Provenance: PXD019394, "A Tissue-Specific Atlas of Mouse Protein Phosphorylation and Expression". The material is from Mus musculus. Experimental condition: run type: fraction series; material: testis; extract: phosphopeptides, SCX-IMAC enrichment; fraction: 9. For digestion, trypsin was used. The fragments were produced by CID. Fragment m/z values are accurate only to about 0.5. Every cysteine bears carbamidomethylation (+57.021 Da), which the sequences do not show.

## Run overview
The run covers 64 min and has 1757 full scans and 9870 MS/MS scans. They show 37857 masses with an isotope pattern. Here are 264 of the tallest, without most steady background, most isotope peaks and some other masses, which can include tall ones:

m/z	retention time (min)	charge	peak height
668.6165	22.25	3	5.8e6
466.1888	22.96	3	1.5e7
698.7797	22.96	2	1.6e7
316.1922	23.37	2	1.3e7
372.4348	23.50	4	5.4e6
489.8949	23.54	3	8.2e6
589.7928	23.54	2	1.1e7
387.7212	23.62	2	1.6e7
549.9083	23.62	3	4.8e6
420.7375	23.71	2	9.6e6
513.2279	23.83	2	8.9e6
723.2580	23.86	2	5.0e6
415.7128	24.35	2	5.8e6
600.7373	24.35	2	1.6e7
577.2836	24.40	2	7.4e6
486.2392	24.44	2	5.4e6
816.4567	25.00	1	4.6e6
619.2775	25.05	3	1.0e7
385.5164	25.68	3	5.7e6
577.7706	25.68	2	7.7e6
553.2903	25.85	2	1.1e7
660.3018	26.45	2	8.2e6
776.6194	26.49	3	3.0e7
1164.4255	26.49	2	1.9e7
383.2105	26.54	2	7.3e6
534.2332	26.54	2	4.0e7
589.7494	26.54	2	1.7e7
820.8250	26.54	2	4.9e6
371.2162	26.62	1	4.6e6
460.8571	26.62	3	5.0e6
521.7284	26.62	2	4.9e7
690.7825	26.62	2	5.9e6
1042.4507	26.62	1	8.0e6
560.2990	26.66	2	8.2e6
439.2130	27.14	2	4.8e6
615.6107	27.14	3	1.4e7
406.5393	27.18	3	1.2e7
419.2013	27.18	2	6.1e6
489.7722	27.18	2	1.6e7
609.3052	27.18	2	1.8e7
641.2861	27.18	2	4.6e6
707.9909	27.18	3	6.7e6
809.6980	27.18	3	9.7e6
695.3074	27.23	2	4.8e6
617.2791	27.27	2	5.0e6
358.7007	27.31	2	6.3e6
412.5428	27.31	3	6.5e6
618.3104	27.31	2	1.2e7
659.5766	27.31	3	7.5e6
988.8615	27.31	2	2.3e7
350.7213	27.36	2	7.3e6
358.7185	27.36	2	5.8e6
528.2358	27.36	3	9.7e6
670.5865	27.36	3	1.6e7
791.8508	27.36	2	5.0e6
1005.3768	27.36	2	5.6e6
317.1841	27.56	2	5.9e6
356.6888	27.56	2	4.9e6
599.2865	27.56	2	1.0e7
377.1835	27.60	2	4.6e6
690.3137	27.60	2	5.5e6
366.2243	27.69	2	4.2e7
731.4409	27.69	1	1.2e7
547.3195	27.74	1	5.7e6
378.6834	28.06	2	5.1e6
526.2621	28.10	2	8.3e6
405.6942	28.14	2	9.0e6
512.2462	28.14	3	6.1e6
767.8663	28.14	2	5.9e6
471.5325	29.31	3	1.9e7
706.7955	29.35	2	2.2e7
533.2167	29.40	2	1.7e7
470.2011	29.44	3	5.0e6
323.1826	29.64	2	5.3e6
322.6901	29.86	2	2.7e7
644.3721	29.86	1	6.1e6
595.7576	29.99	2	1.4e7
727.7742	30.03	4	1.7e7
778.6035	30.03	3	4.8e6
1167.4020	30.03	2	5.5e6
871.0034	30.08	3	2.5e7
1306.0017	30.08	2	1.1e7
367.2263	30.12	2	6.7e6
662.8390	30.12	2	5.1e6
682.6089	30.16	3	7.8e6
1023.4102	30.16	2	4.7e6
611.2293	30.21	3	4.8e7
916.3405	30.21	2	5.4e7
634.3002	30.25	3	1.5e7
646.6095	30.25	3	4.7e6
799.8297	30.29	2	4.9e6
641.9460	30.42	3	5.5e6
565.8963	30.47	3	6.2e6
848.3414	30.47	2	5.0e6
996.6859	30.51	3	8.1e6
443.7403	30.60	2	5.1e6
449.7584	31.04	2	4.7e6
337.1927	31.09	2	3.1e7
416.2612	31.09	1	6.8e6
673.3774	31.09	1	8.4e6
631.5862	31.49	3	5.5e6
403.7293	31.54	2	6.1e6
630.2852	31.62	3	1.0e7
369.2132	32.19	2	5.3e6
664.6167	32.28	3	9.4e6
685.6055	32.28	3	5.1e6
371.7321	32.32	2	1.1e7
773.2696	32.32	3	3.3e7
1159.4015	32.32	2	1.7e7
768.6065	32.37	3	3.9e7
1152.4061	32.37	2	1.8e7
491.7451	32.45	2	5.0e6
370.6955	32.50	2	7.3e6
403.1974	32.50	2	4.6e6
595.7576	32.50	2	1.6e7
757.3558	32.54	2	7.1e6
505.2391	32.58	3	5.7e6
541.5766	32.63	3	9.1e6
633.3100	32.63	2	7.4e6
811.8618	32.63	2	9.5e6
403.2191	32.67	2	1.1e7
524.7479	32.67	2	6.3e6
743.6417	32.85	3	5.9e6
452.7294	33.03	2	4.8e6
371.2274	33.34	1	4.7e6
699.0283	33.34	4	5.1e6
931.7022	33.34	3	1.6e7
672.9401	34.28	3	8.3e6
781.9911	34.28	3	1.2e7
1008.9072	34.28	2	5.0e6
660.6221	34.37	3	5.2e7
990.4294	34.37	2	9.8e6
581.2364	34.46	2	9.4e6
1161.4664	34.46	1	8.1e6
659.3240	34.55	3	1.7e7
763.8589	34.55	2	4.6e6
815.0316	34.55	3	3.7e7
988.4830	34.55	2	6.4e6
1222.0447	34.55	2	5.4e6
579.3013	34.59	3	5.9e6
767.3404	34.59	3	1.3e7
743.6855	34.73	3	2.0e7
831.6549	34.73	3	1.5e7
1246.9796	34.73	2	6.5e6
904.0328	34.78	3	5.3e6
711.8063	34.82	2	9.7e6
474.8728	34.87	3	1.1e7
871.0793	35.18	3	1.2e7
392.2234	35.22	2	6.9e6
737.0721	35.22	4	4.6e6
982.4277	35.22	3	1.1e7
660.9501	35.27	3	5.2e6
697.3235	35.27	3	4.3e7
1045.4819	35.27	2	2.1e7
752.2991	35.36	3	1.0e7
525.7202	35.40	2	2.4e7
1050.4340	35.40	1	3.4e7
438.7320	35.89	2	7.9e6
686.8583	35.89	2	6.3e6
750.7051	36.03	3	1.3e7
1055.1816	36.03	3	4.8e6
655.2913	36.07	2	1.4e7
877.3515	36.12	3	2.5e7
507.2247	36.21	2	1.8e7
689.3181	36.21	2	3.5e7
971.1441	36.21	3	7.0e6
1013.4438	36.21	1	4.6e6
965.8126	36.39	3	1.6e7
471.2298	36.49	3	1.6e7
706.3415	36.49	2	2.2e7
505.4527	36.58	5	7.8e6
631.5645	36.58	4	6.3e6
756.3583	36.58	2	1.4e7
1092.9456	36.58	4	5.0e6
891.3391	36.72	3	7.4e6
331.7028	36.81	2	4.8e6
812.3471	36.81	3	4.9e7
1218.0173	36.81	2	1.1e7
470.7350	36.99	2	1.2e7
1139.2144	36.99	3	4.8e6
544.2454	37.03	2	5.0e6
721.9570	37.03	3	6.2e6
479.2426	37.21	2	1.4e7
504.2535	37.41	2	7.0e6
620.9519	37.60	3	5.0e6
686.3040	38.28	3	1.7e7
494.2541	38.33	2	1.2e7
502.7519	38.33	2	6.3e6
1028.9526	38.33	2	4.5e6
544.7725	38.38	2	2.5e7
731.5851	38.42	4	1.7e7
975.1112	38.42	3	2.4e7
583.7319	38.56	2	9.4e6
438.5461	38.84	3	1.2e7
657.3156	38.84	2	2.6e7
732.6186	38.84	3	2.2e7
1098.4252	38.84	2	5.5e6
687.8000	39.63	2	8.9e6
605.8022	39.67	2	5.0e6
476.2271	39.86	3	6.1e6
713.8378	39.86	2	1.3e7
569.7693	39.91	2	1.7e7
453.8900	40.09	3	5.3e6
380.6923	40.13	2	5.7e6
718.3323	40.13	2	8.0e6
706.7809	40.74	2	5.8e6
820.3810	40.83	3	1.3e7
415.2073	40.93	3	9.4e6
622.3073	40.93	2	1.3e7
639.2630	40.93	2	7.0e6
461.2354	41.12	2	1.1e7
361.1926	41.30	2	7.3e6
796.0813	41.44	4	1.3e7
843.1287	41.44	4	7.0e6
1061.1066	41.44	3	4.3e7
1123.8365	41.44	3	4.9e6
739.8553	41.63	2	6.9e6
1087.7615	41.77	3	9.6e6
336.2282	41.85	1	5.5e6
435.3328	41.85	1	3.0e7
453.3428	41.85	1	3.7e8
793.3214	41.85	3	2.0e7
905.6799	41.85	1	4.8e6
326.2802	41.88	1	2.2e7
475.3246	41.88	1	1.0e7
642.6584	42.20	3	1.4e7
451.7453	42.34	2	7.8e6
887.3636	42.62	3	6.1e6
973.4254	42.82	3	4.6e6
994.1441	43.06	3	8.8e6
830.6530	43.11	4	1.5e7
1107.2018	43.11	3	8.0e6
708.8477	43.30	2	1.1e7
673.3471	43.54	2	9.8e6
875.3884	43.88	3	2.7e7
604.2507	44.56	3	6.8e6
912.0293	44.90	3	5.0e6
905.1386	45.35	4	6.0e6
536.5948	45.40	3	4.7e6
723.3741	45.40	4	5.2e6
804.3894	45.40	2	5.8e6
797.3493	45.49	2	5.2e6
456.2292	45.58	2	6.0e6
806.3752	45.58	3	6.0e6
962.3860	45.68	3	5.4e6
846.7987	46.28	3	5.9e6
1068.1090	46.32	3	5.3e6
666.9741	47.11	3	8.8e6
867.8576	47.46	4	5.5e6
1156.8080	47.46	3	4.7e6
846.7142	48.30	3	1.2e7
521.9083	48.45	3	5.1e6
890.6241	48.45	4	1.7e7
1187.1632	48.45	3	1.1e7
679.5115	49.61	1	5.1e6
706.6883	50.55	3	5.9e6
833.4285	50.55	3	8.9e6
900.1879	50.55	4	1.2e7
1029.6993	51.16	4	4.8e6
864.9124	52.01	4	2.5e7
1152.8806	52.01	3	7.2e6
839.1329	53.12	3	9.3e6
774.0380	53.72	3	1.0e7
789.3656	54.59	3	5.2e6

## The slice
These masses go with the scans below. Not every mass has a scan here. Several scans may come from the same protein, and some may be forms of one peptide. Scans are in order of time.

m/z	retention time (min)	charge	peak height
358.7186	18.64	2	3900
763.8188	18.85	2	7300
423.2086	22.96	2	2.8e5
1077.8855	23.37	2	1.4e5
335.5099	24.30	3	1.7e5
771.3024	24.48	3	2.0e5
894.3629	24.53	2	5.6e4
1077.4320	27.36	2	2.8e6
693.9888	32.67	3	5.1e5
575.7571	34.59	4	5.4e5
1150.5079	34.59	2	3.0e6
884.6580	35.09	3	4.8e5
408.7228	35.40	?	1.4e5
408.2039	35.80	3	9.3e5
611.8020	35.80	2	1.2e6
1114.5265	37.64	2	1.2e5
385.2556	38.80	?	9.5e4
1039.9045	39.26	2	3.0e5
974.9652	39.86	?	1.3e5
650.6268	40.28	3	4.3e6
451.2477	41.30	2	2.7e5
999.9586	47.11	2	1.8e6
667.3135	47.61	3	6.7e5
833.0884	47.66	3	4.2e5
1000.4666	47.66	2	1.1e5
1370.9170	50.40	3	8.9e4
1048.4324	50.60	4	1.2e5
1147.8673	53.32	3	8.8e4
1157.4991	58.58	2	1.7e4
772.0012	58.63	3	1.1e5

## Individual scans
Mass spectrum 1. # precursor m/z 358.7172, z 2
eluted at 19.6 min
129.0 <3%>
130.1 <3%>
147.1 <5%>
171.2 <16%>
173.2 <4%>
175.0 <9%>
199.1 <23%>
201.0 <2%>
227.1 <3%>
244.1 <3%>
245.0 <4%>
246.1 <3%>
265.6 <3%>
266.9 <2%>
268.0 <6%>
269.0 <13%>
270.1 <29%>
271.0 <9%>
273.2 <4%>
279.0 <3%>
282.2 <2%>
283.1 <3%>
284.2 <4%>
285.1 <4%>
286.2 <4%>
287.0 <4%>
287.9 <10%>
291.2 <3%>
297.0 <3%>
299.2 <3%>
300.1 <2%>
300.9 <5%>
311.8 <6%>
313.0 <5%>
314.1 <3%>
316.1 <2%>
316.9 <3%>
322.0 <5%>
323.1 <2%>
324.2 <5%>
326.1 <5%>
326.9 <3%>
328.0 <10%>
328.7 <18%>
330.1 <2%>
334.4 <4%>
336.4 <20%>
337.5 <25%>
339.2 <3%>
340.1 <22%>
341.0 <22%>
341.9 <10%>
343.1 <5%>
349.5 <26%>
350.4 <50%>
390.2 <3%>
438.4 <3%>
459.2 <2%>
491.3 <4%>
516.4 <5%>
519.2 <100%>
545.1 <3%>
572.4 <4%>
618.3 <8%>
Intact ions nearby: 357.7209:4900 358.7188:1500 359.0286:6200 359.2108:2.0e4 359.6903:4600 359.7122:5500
Explained peaks: none made
Putative IDs: no confident match

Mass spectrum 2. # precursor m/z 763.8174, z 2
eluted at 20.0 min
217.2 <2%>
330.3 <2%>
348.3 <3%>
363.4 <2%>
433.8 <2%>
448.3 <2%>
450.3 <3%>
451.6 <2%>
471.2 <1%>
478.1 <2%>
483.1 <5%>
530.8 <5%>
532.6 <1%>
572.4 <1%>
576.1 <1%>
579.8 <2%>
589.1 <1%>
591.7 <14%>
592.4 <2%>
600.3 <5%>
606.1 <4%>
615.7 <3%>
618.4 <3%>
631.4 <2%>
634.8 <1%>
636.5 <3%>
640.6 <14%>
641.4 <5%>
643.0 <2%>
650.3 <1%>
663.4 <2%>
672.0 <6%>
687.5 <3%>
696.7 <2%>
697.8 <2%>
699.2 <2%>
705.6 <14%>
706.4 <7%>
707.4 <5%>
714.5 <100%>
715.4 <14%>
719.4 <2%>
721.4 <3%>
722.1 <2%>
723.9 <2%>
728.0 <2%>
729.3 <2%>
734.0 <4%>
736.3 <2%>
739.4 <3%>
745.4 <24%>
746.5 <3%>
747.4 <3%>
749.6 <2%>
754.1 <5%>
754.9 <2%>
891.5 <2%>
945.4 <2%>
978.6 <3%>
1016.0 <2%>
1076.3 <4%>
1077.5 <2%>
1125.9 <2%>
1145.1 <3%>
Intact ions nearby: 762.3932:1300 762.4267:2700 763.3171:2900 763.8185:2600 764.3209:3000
Explained peaks: 450.3 y4; 636.5 y6 +GE; 945.4 y9 +HTA; 1076.3 b10; 618.4 y6-H2O; 640.6 y12-H2O++; 483.1 b5-H3PO4; 721.4 b7-H3PO4; 978.6 b10-H3PO4; 714.5 precursor-H3PO4++; 1077.5 b10 13C
Putative IDs:
1. IDQGS[Phospho]HTAGESSTR via the M+1 peak (90%)
2. IDQGSHT[Phospho]AGESSTR via the M+1 peak (10%)
The site of the modification is ambiguous.

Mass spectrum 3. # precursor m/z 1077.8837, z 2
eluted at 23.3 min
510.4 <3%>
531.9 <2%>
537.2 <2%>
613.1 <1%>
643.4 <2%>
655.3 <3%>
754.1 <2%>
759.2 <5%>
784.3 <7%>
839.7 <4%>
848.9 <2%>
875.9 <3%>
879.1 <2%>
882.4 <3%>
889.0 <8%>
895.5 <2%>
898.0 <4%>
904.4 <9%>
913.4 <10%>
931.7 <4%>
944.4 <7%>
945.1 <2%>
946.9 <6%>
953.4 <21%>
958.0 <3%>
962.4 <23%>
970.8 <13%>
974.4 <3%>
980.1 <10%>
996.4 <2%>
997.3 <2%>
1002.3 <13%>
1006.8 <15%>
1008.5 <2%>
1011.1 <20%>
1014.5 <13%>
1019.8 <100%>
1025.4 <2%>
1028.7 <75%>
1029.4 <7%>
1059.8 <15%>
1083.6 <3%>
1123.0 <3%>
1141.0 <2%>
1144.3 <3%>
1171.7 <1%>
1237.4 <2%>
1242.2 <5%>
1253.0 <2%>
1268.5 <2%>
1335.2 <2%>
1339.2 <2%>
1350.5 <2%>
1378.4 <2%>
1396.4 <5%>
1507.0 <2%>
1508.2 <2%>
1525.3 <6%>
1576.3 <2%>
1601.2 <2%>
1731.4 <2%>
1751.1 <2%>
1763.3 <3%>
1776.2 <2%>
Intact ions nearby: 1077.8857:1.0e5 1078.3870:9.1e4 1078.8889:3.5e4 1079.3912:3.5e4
Explained peaks: 759.2 y6; 974.4 y8 +SQ; 1141.0 y9 +S[Phospho]; 1242.2 y10 +T; 1601.2 y13 +TEE; 655.3 b6; 784.3 b7 +E; 913.4 b8 +E; 1014.5 b9 +T; 1268.5 b11 +S[Phospho]S; 1396.4 b12 +Q; 1011.1 b17++; 1144.3 y10-H3PO4; 537.2 b5-NH3; 996.4 b9-H2O; 1083.6 b10-H3PO4; 1378.4 b12-H2O; 898.0 b16-H3PO4++; 962.4 b17-H3PO4++; 1002.3 b17-H2O++; 1028.7 precursor-H3PO4++
Putative IDs:
1. KPAQETEETS[Phospho]SQES[Phospho]AEED (90%)
2. KPAQETEETSS[Phospho]QES[Phospho]AEED (5%)
The site of the modification is ambiguous.

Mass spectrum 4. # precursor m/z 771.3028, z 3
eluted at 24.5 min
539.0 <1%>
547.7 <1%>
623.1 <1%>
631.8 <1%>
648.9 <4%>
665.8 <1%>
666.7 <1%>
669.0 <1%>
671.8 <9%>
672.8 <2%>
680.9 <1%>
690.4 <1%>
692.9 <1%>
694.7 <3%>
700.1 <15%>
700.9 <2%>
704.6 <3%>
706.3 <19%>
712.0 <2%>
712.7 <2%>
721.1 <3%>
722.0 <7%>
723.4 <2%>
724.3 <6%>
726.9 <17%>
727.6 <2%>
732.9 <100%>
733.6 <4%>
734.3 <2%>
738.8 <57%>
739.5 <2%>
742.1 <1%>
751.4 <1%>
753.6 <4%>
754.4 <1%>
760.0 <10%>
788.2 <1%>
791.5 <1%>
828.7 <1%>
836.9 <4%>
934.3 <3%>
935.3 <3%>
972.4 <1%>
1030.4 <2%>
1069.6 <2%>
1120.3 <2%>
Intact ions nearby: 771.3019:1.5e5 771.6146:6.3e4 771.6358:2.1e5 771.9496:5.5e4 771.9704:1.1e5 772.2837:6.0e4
Explained peaks: 934.3 y9; 753.6 y15++; 836.9 y16++ +S[Phospho]; 648.9 y18+++ +RD; 704.6 y19+++ +S[Phospho]; 732.9 b13++; 671.8 y19-H3PO4+++; 724.3 b13-H2O++; 738.8 precursor-H3PO4+++
Putative IDs:
1. NSS[Phospho]RDS[Phospho]GRGDSVSDNGSEAVR (50%)
2. NS[Phospho]SRDS[Phospho]GRGDSVSDNGSEAVR (35%)
3. something unlisted (15%)
The site of the modification is ambiguous.

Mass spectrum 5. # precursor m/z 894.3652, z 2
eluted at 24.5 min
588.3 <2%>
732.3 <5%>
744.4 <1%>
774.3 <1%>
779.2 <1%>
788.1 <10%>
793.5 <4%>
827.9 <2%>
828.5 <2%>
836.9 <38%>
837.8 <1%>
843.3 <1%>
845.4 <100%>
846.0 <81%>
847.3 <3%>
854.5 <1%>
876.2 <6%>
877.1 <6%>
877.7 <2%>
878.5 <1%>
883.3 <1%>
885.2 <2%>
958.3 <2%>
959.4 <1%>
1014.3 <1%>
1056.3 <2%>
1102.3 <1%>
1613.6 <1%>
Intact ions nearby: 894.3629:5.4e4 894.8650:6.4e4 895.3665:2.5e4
Explained peaks: 732.3 y7; 793.5 y15++; 836.9 y16++ +S; 588.3 b6; 774.3 b8 +SV; 1056.3 b10 +S[Phospho]D; 1613.6 b16; 788.1 y16-H3PO4++; 827.9 y16-H2O++; 843.3 b9-H3PO4; 958.3 b10-H3PO4; 845.4 precursor-H3PO4++; 959.4 b10-H3PO4 13C
Putative IDs:
1. DSGRGDSVS[Phospho]DNGSEAVR (80%)
2. DSGRGDS[Phospho]VSDNGSEAVR (5%)
The site of the modification is ambiguous.

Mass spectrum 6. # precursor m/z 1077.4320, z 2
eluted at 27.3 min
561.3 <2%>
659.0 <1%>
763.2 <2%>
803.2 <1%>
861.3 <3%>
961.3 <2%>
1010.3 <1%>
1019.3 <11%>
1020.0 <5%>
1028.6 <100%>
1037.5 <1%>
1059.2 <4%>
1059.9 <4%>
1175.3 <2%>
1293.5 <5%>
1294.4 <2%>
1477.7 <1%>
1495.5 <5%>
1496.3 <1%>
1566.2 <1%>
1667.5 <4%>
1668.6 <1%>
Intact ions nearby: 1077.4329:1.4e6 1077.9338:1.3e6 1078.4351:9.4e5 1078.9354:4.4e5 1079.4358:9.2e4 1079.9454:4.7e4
Explained peaks: 803.2 y8; 961.3 y10 +SA; 1293.5 y14; 1495.5 y16 +SD; 1667.5 y18 +GD; 659.0 b5; 763.2 b7-H3PO4; 1175.3 b11-H2O; 1028.6 precursor-H3PO4++; 1294.4 y14 13C; 1496.3 y16 13C; 1668.6 y18 13C
Putative IDs:
1. RYS[Phospho]GDSDSSASSAQSGPMGAR (80%)
2. something unlisted (20%)

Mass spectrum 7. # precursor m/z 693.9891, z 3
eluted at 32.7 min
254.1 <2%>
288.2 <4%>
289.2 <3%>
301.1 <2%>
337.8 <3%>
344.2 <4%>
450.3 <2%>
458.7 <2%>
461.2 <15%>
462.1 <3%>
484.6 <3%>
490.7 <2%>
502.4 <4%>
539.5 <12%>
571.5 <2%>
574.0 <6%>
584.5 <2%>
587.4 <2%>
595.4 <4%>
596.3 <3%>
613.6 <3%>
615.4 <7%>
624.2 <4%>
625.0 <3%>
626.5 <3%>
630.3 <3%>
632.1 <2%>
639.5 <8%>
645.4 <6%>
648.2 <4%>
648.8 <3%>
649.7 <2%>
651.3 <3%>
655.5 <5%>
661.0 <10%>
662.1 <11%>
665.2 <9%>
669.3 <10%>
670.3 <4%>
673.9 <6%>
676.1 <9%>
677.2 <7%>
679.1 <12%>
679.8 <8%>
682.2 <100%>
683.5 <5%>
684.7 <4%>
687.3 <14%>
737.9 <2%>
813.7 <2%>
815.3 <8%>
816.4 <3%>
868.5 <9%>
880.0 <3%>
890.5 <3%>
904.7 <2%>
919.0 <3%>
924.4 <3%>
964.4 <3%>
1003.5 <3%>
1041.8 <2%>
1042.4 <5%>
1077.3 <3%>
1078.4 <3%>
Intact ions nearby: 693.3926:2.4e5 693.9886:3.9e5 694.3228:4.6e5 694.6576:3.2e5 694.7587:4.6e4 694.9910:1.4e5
Explained peaks: 301.1 y3 +GPK; 461.2 y4 +C; 687.3 y6 +PE; 815.3 y7 +Q; 1003.5 y9 +ST; 587.4 y11++ +GL; 254.1 b2 +RP; 964.4 b9; 539.5 b10++ +L; 669.3 y6-H2O; 651.3 b6-H3PO4; 584.5 b12-H3PO4++; 462.1 y4 13C; 816.4 y7 13C
Putative IDs:
1. RPS[Phospho]VTQGTGLSTQPECGPK (45%)
2. RPSVT[Phospho]QGTGLSTQPECGPK (30%)
3. RPSVTQGT[Phospho]GLSTQPECGPK (25%)
The site of the modification is ambiguous.

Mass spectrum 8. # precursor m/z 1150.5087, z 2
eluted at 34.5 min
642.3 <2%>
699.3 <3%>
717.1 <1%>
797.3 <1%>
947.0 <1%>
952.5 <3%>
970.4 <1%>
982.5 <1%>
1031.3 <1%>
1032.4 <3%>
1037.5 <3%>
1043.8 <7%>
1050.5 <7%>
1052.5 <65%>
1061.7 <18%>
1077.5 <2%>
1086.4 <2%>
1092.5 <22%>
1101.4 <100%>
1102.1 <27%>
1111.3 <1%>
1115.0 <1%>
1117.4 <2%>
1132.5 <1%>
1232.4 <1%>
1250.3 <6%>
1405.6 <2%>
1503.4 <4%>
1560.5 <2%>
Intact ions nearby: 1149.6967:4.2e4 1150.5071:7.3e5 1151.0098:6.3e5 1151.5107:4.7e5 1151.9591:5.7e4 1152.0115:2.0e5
Explained peaks: 642.3 y6; 1050.5 y10; 1250.3 b12; 1077.5 b21++; 952.5 y10-H3PO4; 1032.4 y10-H2O; 1405.6 y15-H3PO4; 699.3 b7-H3PO4; 1037.5 b11-H3PO4; 1117.4 b11-H2O; 1101.4 precursor-H3PO4++
Putative IDs:
1. S[Phospho]AASREDLAGPDIGAS[Phospho]PQGGRK (80%)
2. SAAS[Phospho]REDLAGPDIGAS[Phospho]PQGGRK (10%)
The site of the modification is ambiguous.

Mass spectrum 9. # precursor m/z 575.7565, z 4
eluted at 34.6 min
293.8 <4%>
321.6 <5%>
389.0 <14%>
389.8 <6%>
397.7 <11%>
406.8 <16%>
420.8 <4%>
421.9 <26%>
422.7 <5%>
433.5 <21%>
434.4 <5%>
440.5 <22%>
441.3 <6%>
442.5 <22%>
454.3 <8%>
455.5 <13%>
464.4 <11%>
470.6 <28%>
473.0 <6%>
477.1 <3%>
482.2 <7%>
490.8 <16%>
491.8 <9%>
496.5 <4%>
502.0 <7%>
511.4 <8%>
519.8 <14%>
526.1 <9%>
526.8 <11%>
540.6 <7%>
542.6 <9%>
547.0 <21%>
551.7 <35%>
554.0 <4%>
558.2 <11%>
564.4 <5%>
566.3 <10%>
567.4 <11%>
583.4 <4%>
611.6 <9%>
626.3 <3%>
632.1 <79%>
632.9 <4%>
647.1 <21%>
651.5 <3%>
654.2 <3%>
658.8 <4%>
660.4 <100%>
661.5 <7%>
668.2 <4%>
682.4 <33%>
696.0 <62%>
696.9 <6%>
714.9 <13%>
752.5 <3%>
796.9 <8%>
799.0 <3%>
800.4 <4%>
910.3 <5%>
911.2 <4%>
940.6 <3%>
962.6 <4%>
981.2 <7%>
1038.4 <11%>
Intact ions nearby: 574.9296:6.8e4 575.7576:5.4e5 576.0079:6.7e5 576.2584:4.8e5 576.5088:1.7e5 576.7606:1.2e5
Explained peaks: 526.1 y10++; 632.1 y12++ +PD; 421.9 y12+++; 660.4 y13++ +G; 696.0 y14++ +A; 464.4 y14+++; 752.5 y15++ +L; 910.3 b8; 1038.4 b10 +AG; 611.6 y13-H3PO4++; 647.1 y14-H3PO4++; 406.8 b8-H3PO4++; 442.5 b9-H3PO4++; 940.6 b10-H3PO4; 470.6 b10-H3PO4++; 440.5 y13+++ or y8++; 682.4 b13++ or b6; 551.7 precursor-H3PO4++++
Putative IDs:
1. S[Phospho]AASREDLAGPDIGAS[Phospho]PQGGRK (50%)
2. SAAS[Phospho]REDLAGPDIGAS[Phospho]PQGGRK (50%)
The site of the modification is ambiguous.

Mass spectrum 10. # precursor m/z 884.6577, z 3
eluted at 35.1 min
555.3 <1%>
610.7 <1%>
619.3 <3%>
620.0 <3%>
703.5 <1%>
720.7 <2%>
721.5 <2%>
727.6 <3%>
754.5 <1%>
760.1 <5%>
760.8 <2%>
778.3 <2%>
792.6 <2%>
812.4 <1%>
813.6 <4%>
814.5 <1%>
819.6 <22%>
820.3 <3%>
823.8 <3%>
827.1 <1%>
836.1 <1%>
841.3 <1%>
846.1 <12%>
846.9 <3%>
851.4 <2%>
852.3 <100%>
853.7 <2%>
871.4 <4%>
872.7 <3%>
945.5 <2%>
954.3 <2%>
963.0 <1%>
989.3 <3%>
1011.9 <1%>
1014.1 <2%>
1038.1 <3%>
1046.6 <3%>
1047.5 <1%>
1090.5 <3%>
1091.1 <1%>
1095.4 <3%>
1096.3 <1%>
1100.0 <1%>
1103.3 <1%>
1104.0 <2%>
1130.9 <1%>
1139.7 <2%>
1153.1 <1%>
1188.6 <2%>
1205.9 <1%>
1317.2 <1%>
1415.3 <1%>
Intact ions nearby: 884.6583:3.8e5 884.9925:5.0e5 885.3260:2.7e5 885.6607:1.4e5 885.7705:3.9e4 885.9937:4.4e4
Explained peaks: 619.3 y9++; 954.3 y15++; 1095.4 y17++ +S[Phospho]D; 1046.6 y17-H3PO4++; 1104.0 y18-H3PO4++; 1139.7 y19-H3PO4++; 871.4 b8-H2O; 989.3 b17-H3PO4++; 852.3 precursor-H3PO4+++
Putative IDs:
1. LYADS[Phospho]DSGEDS[Phospho]DKRSCEESWR (50%)
2. LYADS[Phospho]DS[Phospho]GEDSDKRSCEESWR (40%)
The site of the modification is ambiguous.

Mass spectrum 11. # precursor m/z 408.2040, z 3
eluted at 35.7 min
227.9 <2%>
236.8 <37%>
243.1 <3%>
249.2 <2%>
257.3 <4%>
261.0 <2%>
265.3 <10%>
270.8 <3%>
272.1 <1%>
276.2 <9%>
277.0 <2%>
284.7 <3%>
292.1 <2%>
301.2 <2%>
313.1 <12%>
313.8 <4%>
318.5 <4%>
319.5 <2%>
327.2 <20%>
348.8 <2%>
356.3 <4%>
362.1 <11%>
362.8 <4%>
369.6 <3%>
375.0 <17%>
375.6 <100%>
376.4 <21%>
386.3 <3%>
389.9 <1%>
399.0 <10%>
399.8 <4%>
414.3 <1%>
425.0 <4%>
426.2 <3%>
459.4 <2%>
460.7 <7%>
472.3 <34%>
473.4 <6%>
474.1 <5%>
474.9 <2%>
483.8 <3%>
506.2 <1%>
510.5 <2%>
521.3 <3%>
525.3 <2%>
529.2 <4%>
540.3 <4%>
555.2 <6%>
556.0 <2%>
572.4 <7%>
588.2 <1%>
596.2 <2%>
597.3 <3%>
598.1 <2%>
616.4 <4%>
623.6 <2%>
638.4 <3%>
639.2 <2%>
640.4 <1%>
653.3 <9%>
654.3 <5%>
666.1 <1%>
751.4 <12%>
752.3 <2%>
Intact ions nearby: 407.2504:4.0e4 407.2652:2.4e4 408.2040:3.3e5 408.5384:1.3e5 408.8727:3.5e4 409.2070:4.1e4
Explained peaks: 276.2 y2 +TR; 375.0 y3 +V; 472.3 y4 +P; 236.8 y4++; 265.3 y5++ +G; 751.4 b6; 376.4 b6++; 356.3 y7-H3PO4++; 653.3 b6-H3PO4; 327.2 b6-H3PO4++; 386.3 a3; 313.1 y6-H2O++ or y6-NH3++; 375.6 precursor-H3PO4+++; 473.4 y4 13C; 752.3 b6 13C
Putative IDs:
1. LYHS[Phospho]LGPVTR (99%)

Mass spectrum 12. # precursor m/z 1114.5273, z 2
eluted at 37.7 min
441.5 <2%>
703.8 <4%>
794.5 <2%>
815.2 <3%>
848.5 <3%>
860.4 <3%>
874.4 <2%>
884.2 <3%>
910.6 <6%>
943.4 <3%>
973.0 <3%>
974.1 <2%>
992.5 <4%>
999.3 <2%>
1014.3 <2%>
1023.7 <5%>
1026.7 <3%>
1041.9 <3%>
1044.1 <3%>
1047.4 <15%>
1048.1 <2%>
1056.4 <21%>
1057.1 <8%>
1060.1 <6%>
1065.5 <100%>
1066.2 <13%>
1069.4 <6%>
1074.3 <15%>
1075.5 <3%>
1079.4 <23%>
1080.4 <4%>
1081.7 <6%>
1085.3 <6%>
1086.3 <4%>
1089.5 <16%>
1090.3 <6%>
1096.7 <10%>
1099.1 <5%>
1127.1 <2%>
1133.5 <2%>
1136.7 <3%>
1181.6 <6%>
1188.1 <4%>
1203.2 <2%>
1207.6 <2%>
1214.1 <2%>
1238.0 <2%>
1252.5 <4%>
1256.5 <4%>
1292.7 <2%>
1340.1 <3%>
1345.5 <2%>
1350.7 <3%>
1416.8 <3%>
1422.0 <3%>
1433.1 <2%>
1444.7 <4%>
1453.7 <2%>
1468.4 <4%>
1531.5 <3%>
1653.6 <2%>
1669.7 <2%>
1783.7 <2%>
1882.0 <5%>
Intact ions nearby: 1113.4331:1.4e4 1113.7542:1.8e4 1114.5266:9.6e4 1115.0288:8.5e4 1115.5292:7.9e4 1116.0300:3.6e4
Explained peaks: 874.4 y8; 1074.3 y10 +TV; 1444.7 y13 +EQL; 1531.5 y14 +S; 1468.4 b13; 1669.7 b15 +SN; 815.2 b8-H3PO4; 943.4 b9-H3PO4; 1256.5 b12-H3PO4; 1783.7 b17-H3PO4; 1056.4 b10-H3PO4 or y10-H2O; 1065.5 precursor-H3PO4++
Putative IDs:
1. S[Phospho]KSNSLSEQLTVNSNPDTVK (40%)
2. SKSNS[Phospho]LSEQLTVNSNPDTVK (25%)
3. SKS[Phospho]NSLSEQLTVNSNPDTVK (20%)
4. SKSNSLS[Phospho]EQLTVNSNPDTVK (10%)
The site of the modification is ambiguous.

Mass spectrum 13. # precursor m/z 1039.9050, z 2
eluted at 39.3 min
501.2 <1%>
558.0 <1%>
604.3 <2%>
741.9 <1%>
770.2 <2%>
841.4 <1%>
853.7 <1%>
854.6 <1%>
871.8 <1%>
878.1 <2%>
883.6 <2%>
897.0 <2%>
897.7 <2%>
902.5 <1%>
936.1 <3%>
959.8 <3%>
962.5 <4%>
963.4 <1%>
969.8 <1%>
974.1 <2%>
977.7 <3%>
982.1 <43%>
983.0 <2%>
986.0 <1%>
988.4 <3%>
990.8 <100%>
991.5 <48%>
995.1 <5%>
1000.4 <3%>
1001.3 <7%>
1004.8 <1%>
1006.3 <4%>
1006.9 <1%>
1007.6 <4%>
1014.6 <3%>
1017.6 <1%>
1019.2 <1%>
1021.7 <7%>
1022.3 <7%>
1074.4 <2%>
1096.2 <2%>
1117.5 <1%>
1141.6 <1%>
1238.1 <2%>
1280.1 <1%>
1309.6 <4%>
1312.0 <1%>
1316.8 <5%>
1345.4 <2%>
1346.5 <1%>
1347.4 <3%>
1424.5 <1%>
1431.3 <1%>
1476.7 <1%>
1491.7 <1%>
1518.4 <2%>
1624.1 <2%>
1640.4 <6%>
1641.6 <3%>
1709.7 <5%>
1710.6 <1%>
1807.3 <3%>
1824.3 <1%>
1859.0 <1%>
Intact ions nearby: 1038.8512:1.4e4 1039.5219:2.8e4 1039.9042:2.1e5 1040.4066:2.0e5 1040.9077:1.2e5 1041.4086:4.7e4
Explained peaks: none made
Putative IDs: unknown

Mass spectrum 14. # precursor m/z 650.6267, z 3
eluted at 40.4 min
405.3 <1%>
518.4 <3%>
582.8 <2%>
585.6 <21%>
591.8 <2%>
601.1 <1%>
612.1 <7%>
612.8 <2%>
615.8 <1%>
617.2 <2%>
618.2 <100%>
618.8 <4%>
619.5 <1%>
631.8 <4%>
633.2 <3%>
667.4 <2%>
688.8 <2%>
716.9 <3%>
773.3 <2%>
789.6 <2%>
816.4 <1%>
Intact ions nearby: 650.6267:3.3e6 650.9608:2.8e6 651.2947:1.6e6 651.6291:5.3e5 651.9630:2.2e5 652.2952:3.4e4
Explained peaks: 518.4 y4; 631.8 b9++; 667.4 b10++ +A; 716.9 b11++ +V; 773.3 b12++ +L; 618.2 precursor-H3PO4+++
Putative IDs:
1. TRS[Phospho]QS[Phospho]REEQAVLMVR (50%)
2. T[Phospho]RS[Phospho]QSREEQAVLMVR (25%)
3. T[Phospho]RSQS[Phospho]REEQAVLMVR (25%)
The site of the modification is ambiguous.

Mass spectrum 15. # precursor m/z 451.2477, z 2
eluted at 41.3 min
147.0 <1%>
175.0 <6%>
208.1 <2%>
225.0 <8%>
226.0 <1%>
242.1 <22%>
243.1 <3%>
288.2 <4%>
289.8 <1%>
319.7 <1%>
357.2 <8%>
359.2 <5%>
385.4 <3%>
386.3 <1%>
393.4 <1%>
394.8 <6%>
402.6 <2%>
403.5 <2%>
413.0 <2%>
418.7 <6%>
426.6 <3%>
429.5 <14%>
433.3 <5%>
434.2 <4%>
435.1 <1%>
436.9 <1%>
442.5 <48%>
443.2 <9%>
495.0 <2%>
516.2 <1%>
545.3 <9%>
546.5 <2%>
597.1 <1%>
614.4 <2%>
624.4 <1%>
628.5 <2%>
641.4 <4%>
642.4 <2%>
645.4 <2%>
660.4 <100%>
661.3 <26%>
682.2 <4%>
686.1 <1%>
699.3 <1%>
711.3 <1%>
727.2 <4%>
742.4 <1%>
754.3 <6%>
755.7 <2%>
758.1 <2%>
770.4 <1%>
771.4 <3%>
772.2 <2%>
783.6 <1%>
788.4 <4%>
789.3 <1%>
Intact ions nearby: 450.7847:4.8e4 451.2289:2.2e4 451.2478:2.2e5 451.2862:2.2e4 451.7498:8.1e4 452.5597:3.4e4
Explained peaks: 175.0 y1 +R; 288.2 y2 +L; 359.2 y3 +A; 545.3 y4 +W; 660.4 y5 +D; 788.4 y6 +Q; 394.8 y6++; 242.1 b2 +LQ; 357.2 b3 +D; 771.4 y6-NH3; 225.0 b2-NH3; 442.5 precursor-H2O++; 443.2 precursor-NH3++; 546.5 y4 13C; 661.3 y5 13C; 789.3 y6 13C
Putative IDs:
1. LQDWALR (99%)

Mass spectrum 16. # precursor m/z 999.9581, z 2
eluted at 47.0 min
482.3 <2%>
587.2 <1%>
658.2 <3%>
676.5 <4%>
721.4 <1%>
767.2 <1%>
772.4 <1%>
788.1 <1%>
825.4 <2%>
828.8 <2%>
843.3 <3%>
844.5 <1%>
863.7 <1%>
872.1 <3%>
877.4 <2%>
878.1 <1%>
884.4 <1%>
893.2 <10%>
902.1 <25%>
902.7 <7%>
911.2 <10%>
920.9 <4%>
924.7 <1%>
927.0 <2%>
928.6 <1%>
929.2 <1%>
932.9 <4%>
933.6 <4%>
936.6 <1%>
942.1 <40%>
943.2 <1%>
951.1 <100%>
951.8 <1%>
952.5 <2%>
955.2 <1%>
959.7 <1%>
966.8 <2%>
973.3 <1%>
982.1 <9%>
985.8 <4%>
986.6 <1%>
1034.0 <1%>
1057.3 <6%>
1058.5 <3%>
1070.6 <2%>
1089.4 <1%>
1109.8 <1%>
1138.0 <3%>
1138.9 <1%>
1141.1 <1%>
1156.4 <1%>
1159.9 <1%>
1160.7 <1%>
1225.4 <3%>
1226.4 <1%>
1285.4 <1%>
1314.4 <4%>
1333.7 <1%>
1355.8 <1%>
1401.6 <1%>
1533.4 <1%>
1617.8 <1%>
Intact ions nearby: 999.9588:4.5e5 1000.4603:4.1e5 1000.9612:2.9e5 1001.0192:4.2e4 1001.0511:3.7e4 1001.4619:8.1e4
Explained peaks: 676.5 y6; 843.3 y7 +S[Phospho]; 942.1 y8 +V; 1314.4 y11 +PFK; 920.9 y16++; 1057.3 b10; 825.4 y7-H2O; 872.1 y16-H3PO4++; 587.2 b7-H3PO4; 911.2 b9-H2O; 1225.4 b12-H3PO4; 951.1 precursor-H3PO4++; 943.2 y8 13C; 1226.4 b12-H3PO4 13C
Putative IDs:
1. ASSGKSS[Phospho]PFKVS[Phospho]PLSFGR (55%)
2. ASSGKS[Phospho]SPFKVS[Phospho]PLSFGR (25%)
3. ASS[Phospho]GKSSPFKVS[Phospho]PLSFGR (10%)
The site of the modification is ambiguous.

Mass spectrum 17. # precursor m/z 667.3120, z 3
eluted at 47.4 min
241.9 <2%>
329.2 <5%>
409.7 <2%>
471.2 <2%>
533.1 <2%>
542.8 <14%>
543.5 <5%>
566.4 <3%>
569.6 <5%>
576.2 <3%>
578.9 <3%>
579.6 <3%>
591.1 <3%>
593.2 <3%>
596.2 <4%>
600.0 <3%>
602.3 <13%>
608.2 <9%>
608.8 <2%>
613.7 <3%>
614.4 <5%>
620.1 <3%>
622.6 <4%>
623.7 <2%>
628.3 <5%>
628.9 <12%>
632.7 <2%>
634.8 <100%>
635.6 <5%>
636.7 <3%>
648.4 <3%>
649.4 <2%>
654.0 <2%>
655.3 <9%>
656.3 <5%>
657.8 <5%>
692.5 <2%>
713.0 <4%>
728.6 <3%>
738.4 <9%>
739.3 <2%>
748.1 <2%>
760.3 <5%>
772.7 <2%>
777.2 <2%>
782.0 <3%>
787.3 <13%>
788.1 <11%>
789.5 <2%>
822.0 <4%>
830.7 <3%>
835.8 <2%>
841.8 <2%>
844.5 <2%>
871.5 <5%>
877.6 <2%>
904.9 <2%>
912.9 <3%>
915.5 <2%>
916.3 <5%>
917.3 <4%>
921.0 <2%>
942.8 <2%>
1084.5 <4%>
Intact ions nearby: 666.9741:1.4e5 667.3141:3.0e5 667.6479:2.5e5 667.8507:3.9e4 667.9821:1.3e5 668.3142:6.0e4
Explained peaks: 576.2 y4; 760.3 y6 +LA; 1084.5 y10; 542.8 y10++; 655.3 y12++ +PK; 787.3 y14++ +PS[Phospho]; 916.3 b7; 713.0 b13++; 738.4 y14-H3PO4++; 822.0 y15-H3PO4++; 329.2 b3-H3PO4; 593.2 b5-H3PO4; 409.7 b7-H3PO4++; 628.3 b12-H3PO4++; 634.8 precursor-H3PO4+++; 917.3 b7 13C
Putative IDs:
1. MKS[Phospho]PS[Phospho]PKPGGLLAQLCR (99%)

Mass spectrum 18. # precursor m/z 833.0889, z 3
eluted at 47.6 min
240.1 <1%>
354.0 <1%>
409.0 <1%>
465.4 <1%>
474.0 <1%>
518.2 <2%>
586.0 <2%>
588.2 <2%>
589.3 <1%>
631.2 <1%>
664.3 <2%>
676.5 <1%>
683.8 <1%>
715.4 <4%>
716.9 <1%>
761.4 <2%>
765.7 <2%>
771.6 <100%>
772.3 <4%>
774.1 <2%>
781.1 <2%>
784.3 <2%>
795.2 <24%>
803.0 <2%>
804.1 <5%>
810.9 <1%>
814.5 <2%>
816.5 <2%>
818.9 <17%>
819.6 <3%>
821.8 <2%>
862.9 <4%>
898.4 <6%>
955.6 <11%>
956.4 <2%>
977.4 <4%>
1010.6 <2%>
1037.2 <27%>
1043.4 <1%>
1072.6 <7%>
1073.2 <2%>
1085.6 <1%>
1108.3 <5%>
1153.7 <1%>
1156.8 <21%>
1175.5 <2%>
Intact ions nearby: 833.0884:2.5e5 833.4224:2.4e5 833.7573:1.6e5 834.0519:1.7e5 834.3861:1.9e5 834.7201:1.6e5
Explained peaks: 816.5 y7; 761.4 y13++; 818.9 y14++ +D; 862.9 y15++ +S; 898.4 y16++ +A; 955.6 y17++ +D; 1037.2 y18++ +Y; 1072.6 y19++ +A; 715.4 y19+++; 1108.3 y20++ +A; 1156.8 y21++ +P; 771.6 y21+++; 795.2 y22+++ +A
Putative IDs:
1. [Carbamyl]-AAPAAYDASDTHLQILGKPVMER (85%)
2. something unlisted (15%)

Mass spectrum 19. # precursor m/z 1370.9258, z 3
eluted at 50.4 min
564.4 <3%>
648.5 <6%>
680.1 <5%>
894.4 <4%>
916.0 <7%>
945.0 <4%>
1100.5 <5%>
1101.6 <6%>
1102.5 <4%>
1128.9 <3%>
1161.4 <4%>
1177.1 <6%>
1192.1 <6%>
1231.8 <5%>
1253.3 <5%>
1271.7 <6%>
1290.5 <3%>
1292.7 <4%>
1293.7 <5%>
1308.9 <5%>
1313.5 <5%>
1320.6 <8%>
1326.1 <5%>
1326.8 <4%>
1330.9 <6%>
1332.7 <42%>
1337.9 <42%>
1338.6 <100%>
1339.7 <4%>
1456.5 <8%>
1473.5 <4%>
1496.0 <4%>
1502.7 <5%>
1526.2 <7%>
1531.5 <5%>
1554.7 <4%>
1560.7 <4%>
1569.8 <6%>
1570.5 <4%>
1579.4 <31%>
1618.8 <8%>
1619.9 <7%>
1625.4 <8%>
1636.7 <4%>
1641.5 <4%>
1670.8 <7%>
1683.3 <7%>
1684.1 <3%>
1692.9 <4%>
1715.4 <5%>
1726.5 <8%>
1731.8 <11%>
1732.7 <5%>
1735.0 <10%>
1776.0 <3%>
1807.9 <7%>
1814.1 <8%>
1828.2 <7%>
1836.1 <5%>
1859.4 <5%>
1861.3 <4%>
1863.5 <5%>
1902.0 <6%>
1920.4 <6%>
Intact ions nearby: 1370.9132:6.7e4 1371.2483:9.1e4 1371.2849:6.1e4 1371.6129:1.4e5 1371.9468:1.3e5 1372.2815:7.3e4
Explained peaks: 648.5 y5; 894.4 y7 +MD; 1332.7 y11; 1100.5 y20++; 1579.4 y28++; 1253.3 b23++; 1731.8 b32++; 1735.0 y31-H3PO4++; 1293.7 b13-H3PO4; 1625.4 b31-H3PO4++; 1814.1 b34-H3PO4++; 1337.9 precursor-H3PO4+++
Putative IDs:
1. AQSASVES[Phospho]IPEVLEECTSPADHSDSASVHDMDYVNPR via the M+1 peak (35%)
2. AQSAS[Phospho]VESIPEVLEECTSPADHSDSASVHDMDYVNPR via the M+1 peak (15%)
3. AQSASVESIPEVLEECTS[Phospho]PADHSDSASVHDMDYVNPR via the M+1 peak (15%)
4. AQSASVESIPEVLEECT[Phospho]SPADHSDSASVHDMDYVNPR via the M+1 peak (10%)
5. something unlisted (25%)
The site of the modification is ambiguous.

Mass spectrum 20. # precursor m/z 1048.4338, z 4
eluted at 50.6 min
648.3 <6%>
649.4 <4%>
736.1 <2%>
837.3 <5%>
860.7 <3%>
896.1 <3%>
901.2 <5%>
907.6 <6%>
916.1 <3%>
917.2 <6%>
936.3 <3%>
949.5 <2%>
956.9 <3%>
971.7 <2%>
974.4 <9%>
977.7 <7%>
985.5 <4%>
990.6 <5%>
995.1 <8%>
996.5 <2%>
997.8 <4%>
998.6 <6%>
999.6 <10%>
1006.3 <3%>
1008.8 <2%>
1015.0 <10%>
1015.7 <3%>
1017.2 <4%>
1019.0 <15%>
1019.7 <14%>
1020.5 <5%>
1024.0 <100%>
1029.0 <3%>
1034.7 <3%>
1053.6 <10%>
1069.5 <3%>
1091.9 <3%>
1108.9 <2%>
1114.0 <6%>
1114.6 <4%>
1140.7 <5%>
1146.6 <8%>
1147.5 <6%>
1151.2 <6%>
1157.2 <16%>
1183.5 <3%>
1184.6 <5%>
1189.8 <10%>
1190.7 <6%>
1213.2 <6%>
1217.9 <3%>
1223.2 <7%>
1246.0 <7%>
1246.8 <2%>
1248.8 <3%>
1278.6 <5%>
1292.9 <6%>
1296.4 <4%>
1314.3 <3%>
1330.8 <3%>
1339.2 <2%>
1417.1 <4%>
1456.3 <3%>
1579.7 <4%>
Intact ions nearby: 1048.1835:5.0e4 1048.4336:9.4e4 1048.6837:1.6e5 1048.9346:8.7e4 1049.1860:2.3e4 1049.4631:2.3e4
Explained peaks: none made
Putative IDs: unassigned

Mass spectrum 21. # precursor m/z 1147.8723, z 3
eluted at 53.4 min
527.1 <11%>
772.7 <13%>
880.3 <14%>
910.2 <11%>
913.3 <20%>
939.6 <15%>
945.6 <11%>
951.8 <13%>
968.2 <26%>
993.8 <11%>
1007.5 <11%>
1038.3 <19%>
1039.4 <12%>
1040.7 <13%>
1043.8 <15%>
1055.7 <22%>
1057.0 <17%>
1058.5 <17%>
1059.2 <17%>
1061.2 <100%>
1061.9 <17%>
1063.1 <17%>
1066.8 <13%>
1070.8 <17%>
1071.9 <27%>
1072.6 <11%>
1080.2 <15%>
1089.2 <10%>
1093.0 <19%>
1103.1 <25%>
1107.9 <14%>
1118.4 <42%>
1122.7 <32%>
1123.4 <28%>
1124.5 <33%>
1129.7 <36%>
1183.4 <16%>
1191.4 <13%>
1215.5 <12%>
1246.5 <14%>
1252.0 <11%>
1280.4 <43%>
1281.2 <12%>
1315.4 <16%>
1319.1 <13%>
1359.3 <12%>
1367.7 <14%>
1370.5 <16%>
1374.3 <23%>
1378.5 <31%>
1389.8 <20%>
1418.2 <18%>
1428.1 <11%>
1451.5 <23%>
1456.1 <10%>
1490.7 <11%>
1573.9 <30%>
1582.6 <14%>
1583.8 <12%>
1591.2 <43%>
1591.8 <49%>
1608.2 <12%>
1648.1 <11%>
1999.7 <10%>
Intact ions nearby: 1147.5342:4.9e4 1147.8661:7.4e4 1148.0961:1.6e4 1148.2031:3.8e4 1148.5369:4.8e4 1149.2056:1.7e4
Explained peaks: 1183.4 y10; 1280.4 y11 +P; 1367.7 y12 +S; 1370.5 y25++; 1428.1 y26++ +D; 1591.2 y29++ +PQT; 993.8 b18++; 1129.7 b21++ +SSP; 1252.0 b23++ +MN; 1648.1 b30++; 1058.5 a10; 1061.2 y29+++ or y19-H2O++; 1281.2 y11 13C
Putative IDs:
1. VCPQTDAENATDNKLISESSPMNEFETLTAK via the M+1 peak (90%)

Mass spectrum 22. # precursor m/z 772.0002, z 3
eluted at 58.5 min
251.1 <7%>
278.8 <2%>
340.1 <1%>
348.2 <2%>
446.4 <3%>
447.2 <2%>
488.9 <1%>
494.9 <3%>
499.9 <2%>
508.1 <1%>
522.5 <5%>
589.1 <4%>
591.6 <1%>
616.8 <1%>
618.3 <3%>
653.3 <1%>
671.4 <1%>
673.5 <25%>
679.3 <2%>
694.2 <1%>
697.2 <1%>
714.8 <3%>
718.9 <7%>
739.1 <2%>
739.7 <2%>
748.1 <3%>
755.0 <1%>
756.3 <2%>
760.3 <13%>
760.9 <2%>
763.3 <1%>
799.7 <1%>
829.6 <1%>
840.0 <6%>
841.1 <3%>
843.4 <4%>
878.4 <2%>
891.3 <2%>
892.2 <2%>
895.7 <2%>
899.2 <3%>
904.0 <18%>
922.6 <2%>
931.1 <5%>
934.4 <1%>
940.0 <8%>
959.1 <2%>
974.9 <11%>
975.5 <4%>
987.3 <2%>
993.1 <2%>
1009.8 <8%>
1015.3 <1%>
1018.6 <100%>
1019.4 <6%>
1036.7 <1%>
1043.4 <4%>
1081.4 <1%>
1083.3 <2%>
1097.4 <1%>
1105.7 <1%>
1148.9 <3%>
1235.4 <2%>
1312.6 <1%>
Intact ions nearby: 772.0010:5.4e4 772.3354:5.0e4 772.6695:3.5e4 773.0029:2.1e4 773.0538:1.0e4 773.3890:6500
Explained peaks: 673.5 y5; 589.1 y9++; 718.9 y11++ +ME; 840.0 y13++ +EL; 904.0 y14++ +Q; 974.9 y16++ +AA; 1018.6 y17++ +S; 1043.4 y8-H2O; 251.1 a2; 1009.8 y17-H2O++ or y17-NH3++
Putative IDs:
1. DYSAAQELMEDEMKEFYSK (99%)

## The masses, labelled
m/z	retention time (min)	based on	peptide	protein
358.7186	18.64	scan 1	no label	-
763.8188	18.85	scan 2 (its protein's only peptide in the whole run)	IDQGS[Phospho]HTAGESSTR via the M+1 peak (site uncertain)	Tdp1 (rests on one peptide)
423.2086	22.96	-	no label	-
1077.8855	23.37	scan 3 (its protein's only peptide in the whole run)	KPAQETEETS[Phospho]SQES[Phospho]AEED (site uncertain)	Hmga2 (rests on one peptide)
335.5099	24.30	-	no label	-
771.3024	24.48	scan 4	NSS[Phospho]RDS[Phospho]GRGDSVSDNGSEAVR (site uncertain)	Pdcd4
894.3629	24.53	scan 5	DSGRGDSVS[Phospho]DNGSEAVR (site uncertain)	Pdcd4
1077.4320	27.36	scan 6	RYS[Phospho]GDSDSSASSAQSGPMGAR (uncertain)	Gas2l1, if the peptide is right
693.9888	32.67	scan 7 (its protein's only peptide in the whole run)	RPS[Phospho]VTQGTGLSTQPECGPK (site uncertain)	Gba2 (rests on one peptide)
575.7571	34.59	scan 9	S[Phospho]AASREDLAGPDIGAS[Phospho]PQGGRK (site uncertain)	Ralgps2
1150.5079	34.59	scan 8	S[Phospho]AASREDLAGPDIGAS[Phospho]PQGGRK (site uncertain)	Ralgps2
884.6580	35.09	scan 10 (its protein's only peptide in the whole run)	LYADS[Phospho]DSGEDS[Phospho]DKRSCEESWR (site uncertain)	Kif1c (rests on one peptide)
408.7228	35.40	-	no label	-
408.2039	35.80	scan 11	LYHS[Phospho]LGPVTR	Ralgps2
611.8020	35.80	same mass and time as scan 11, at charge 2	LYHS[Phospho]LGPVTR	Ralgps2
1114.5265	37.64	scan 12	S[Phospho]KSNSLSEQLTVNSNPDTVK (site uncertain)	Fkbp15
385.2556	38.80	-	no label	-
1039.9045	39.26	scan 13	no label	-
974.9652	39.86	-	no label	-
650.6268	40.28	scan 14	TRS[Phospho]QS[Phospho]REEQAVLMVR (site uncertain)	Gas2l1
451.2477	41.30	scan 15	LQDWALR	Gamt
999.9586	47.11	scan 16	ASSGKSS[Phospho]PFKVS[Phospho]PLSFGR (site uncertain)	Cavin2
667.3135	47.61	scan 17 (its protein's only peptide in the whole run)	MKS[Phospho]PS[Phospho]PKPGGLLAQLCR	Cep350 (rests on one peptide)
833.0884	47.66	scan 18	[Carbamyl]-AAPAAYDASDTHLQILGKPVMER	Gamt
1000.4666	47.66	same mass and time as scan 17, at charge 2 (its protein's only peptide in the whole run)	MKS[Phospho]PS[Phospho]PKPGGLLAQLCR	Cep350 (rests on one peptide)
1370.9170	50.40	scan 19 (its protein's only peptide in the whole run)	AQSASVES[Phospho]IPEVLEECTSPADHSDSASVHDMDYVNPR via the M+1 peak (only a guess)	Gbf1, if the peptide is right (rests on one peptide)
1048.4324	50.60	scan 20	no label	-
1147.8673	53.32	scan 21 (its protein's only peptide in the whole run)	VCPQTDAENATDNKLISESSPMNEFETLTAK via the M+1 peak	Kif21a (rests on one peptide)
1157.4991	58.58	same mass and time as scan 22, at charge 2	DYSAAQELMEDEMKEFYSK	Tdrd7
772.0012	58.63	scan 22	DYSAAQELMEDEMKEFYSK	Tdrd7

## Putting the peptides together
- Scans 4 and 5: 2 peptides of Programmed cell death protein 4 (Pdcd4, Q61823). These scans cover residues 66-86 of its 469 residues.
- Scans 8, 9 and 11: 2 peptides of Ras-specific guanine nucleotide-releasing factor RalGPS2 (Ralgps2, Q9ERD6). These scans cover residues 293-314 and 426-435 of its 590 residues.
- Scans 15 and 18: 2 peptides of Guanidinoacetate N-methyltransferase (Gamt, O35969). These scans cover residues 22-44 and 99-105 of its 236 residues.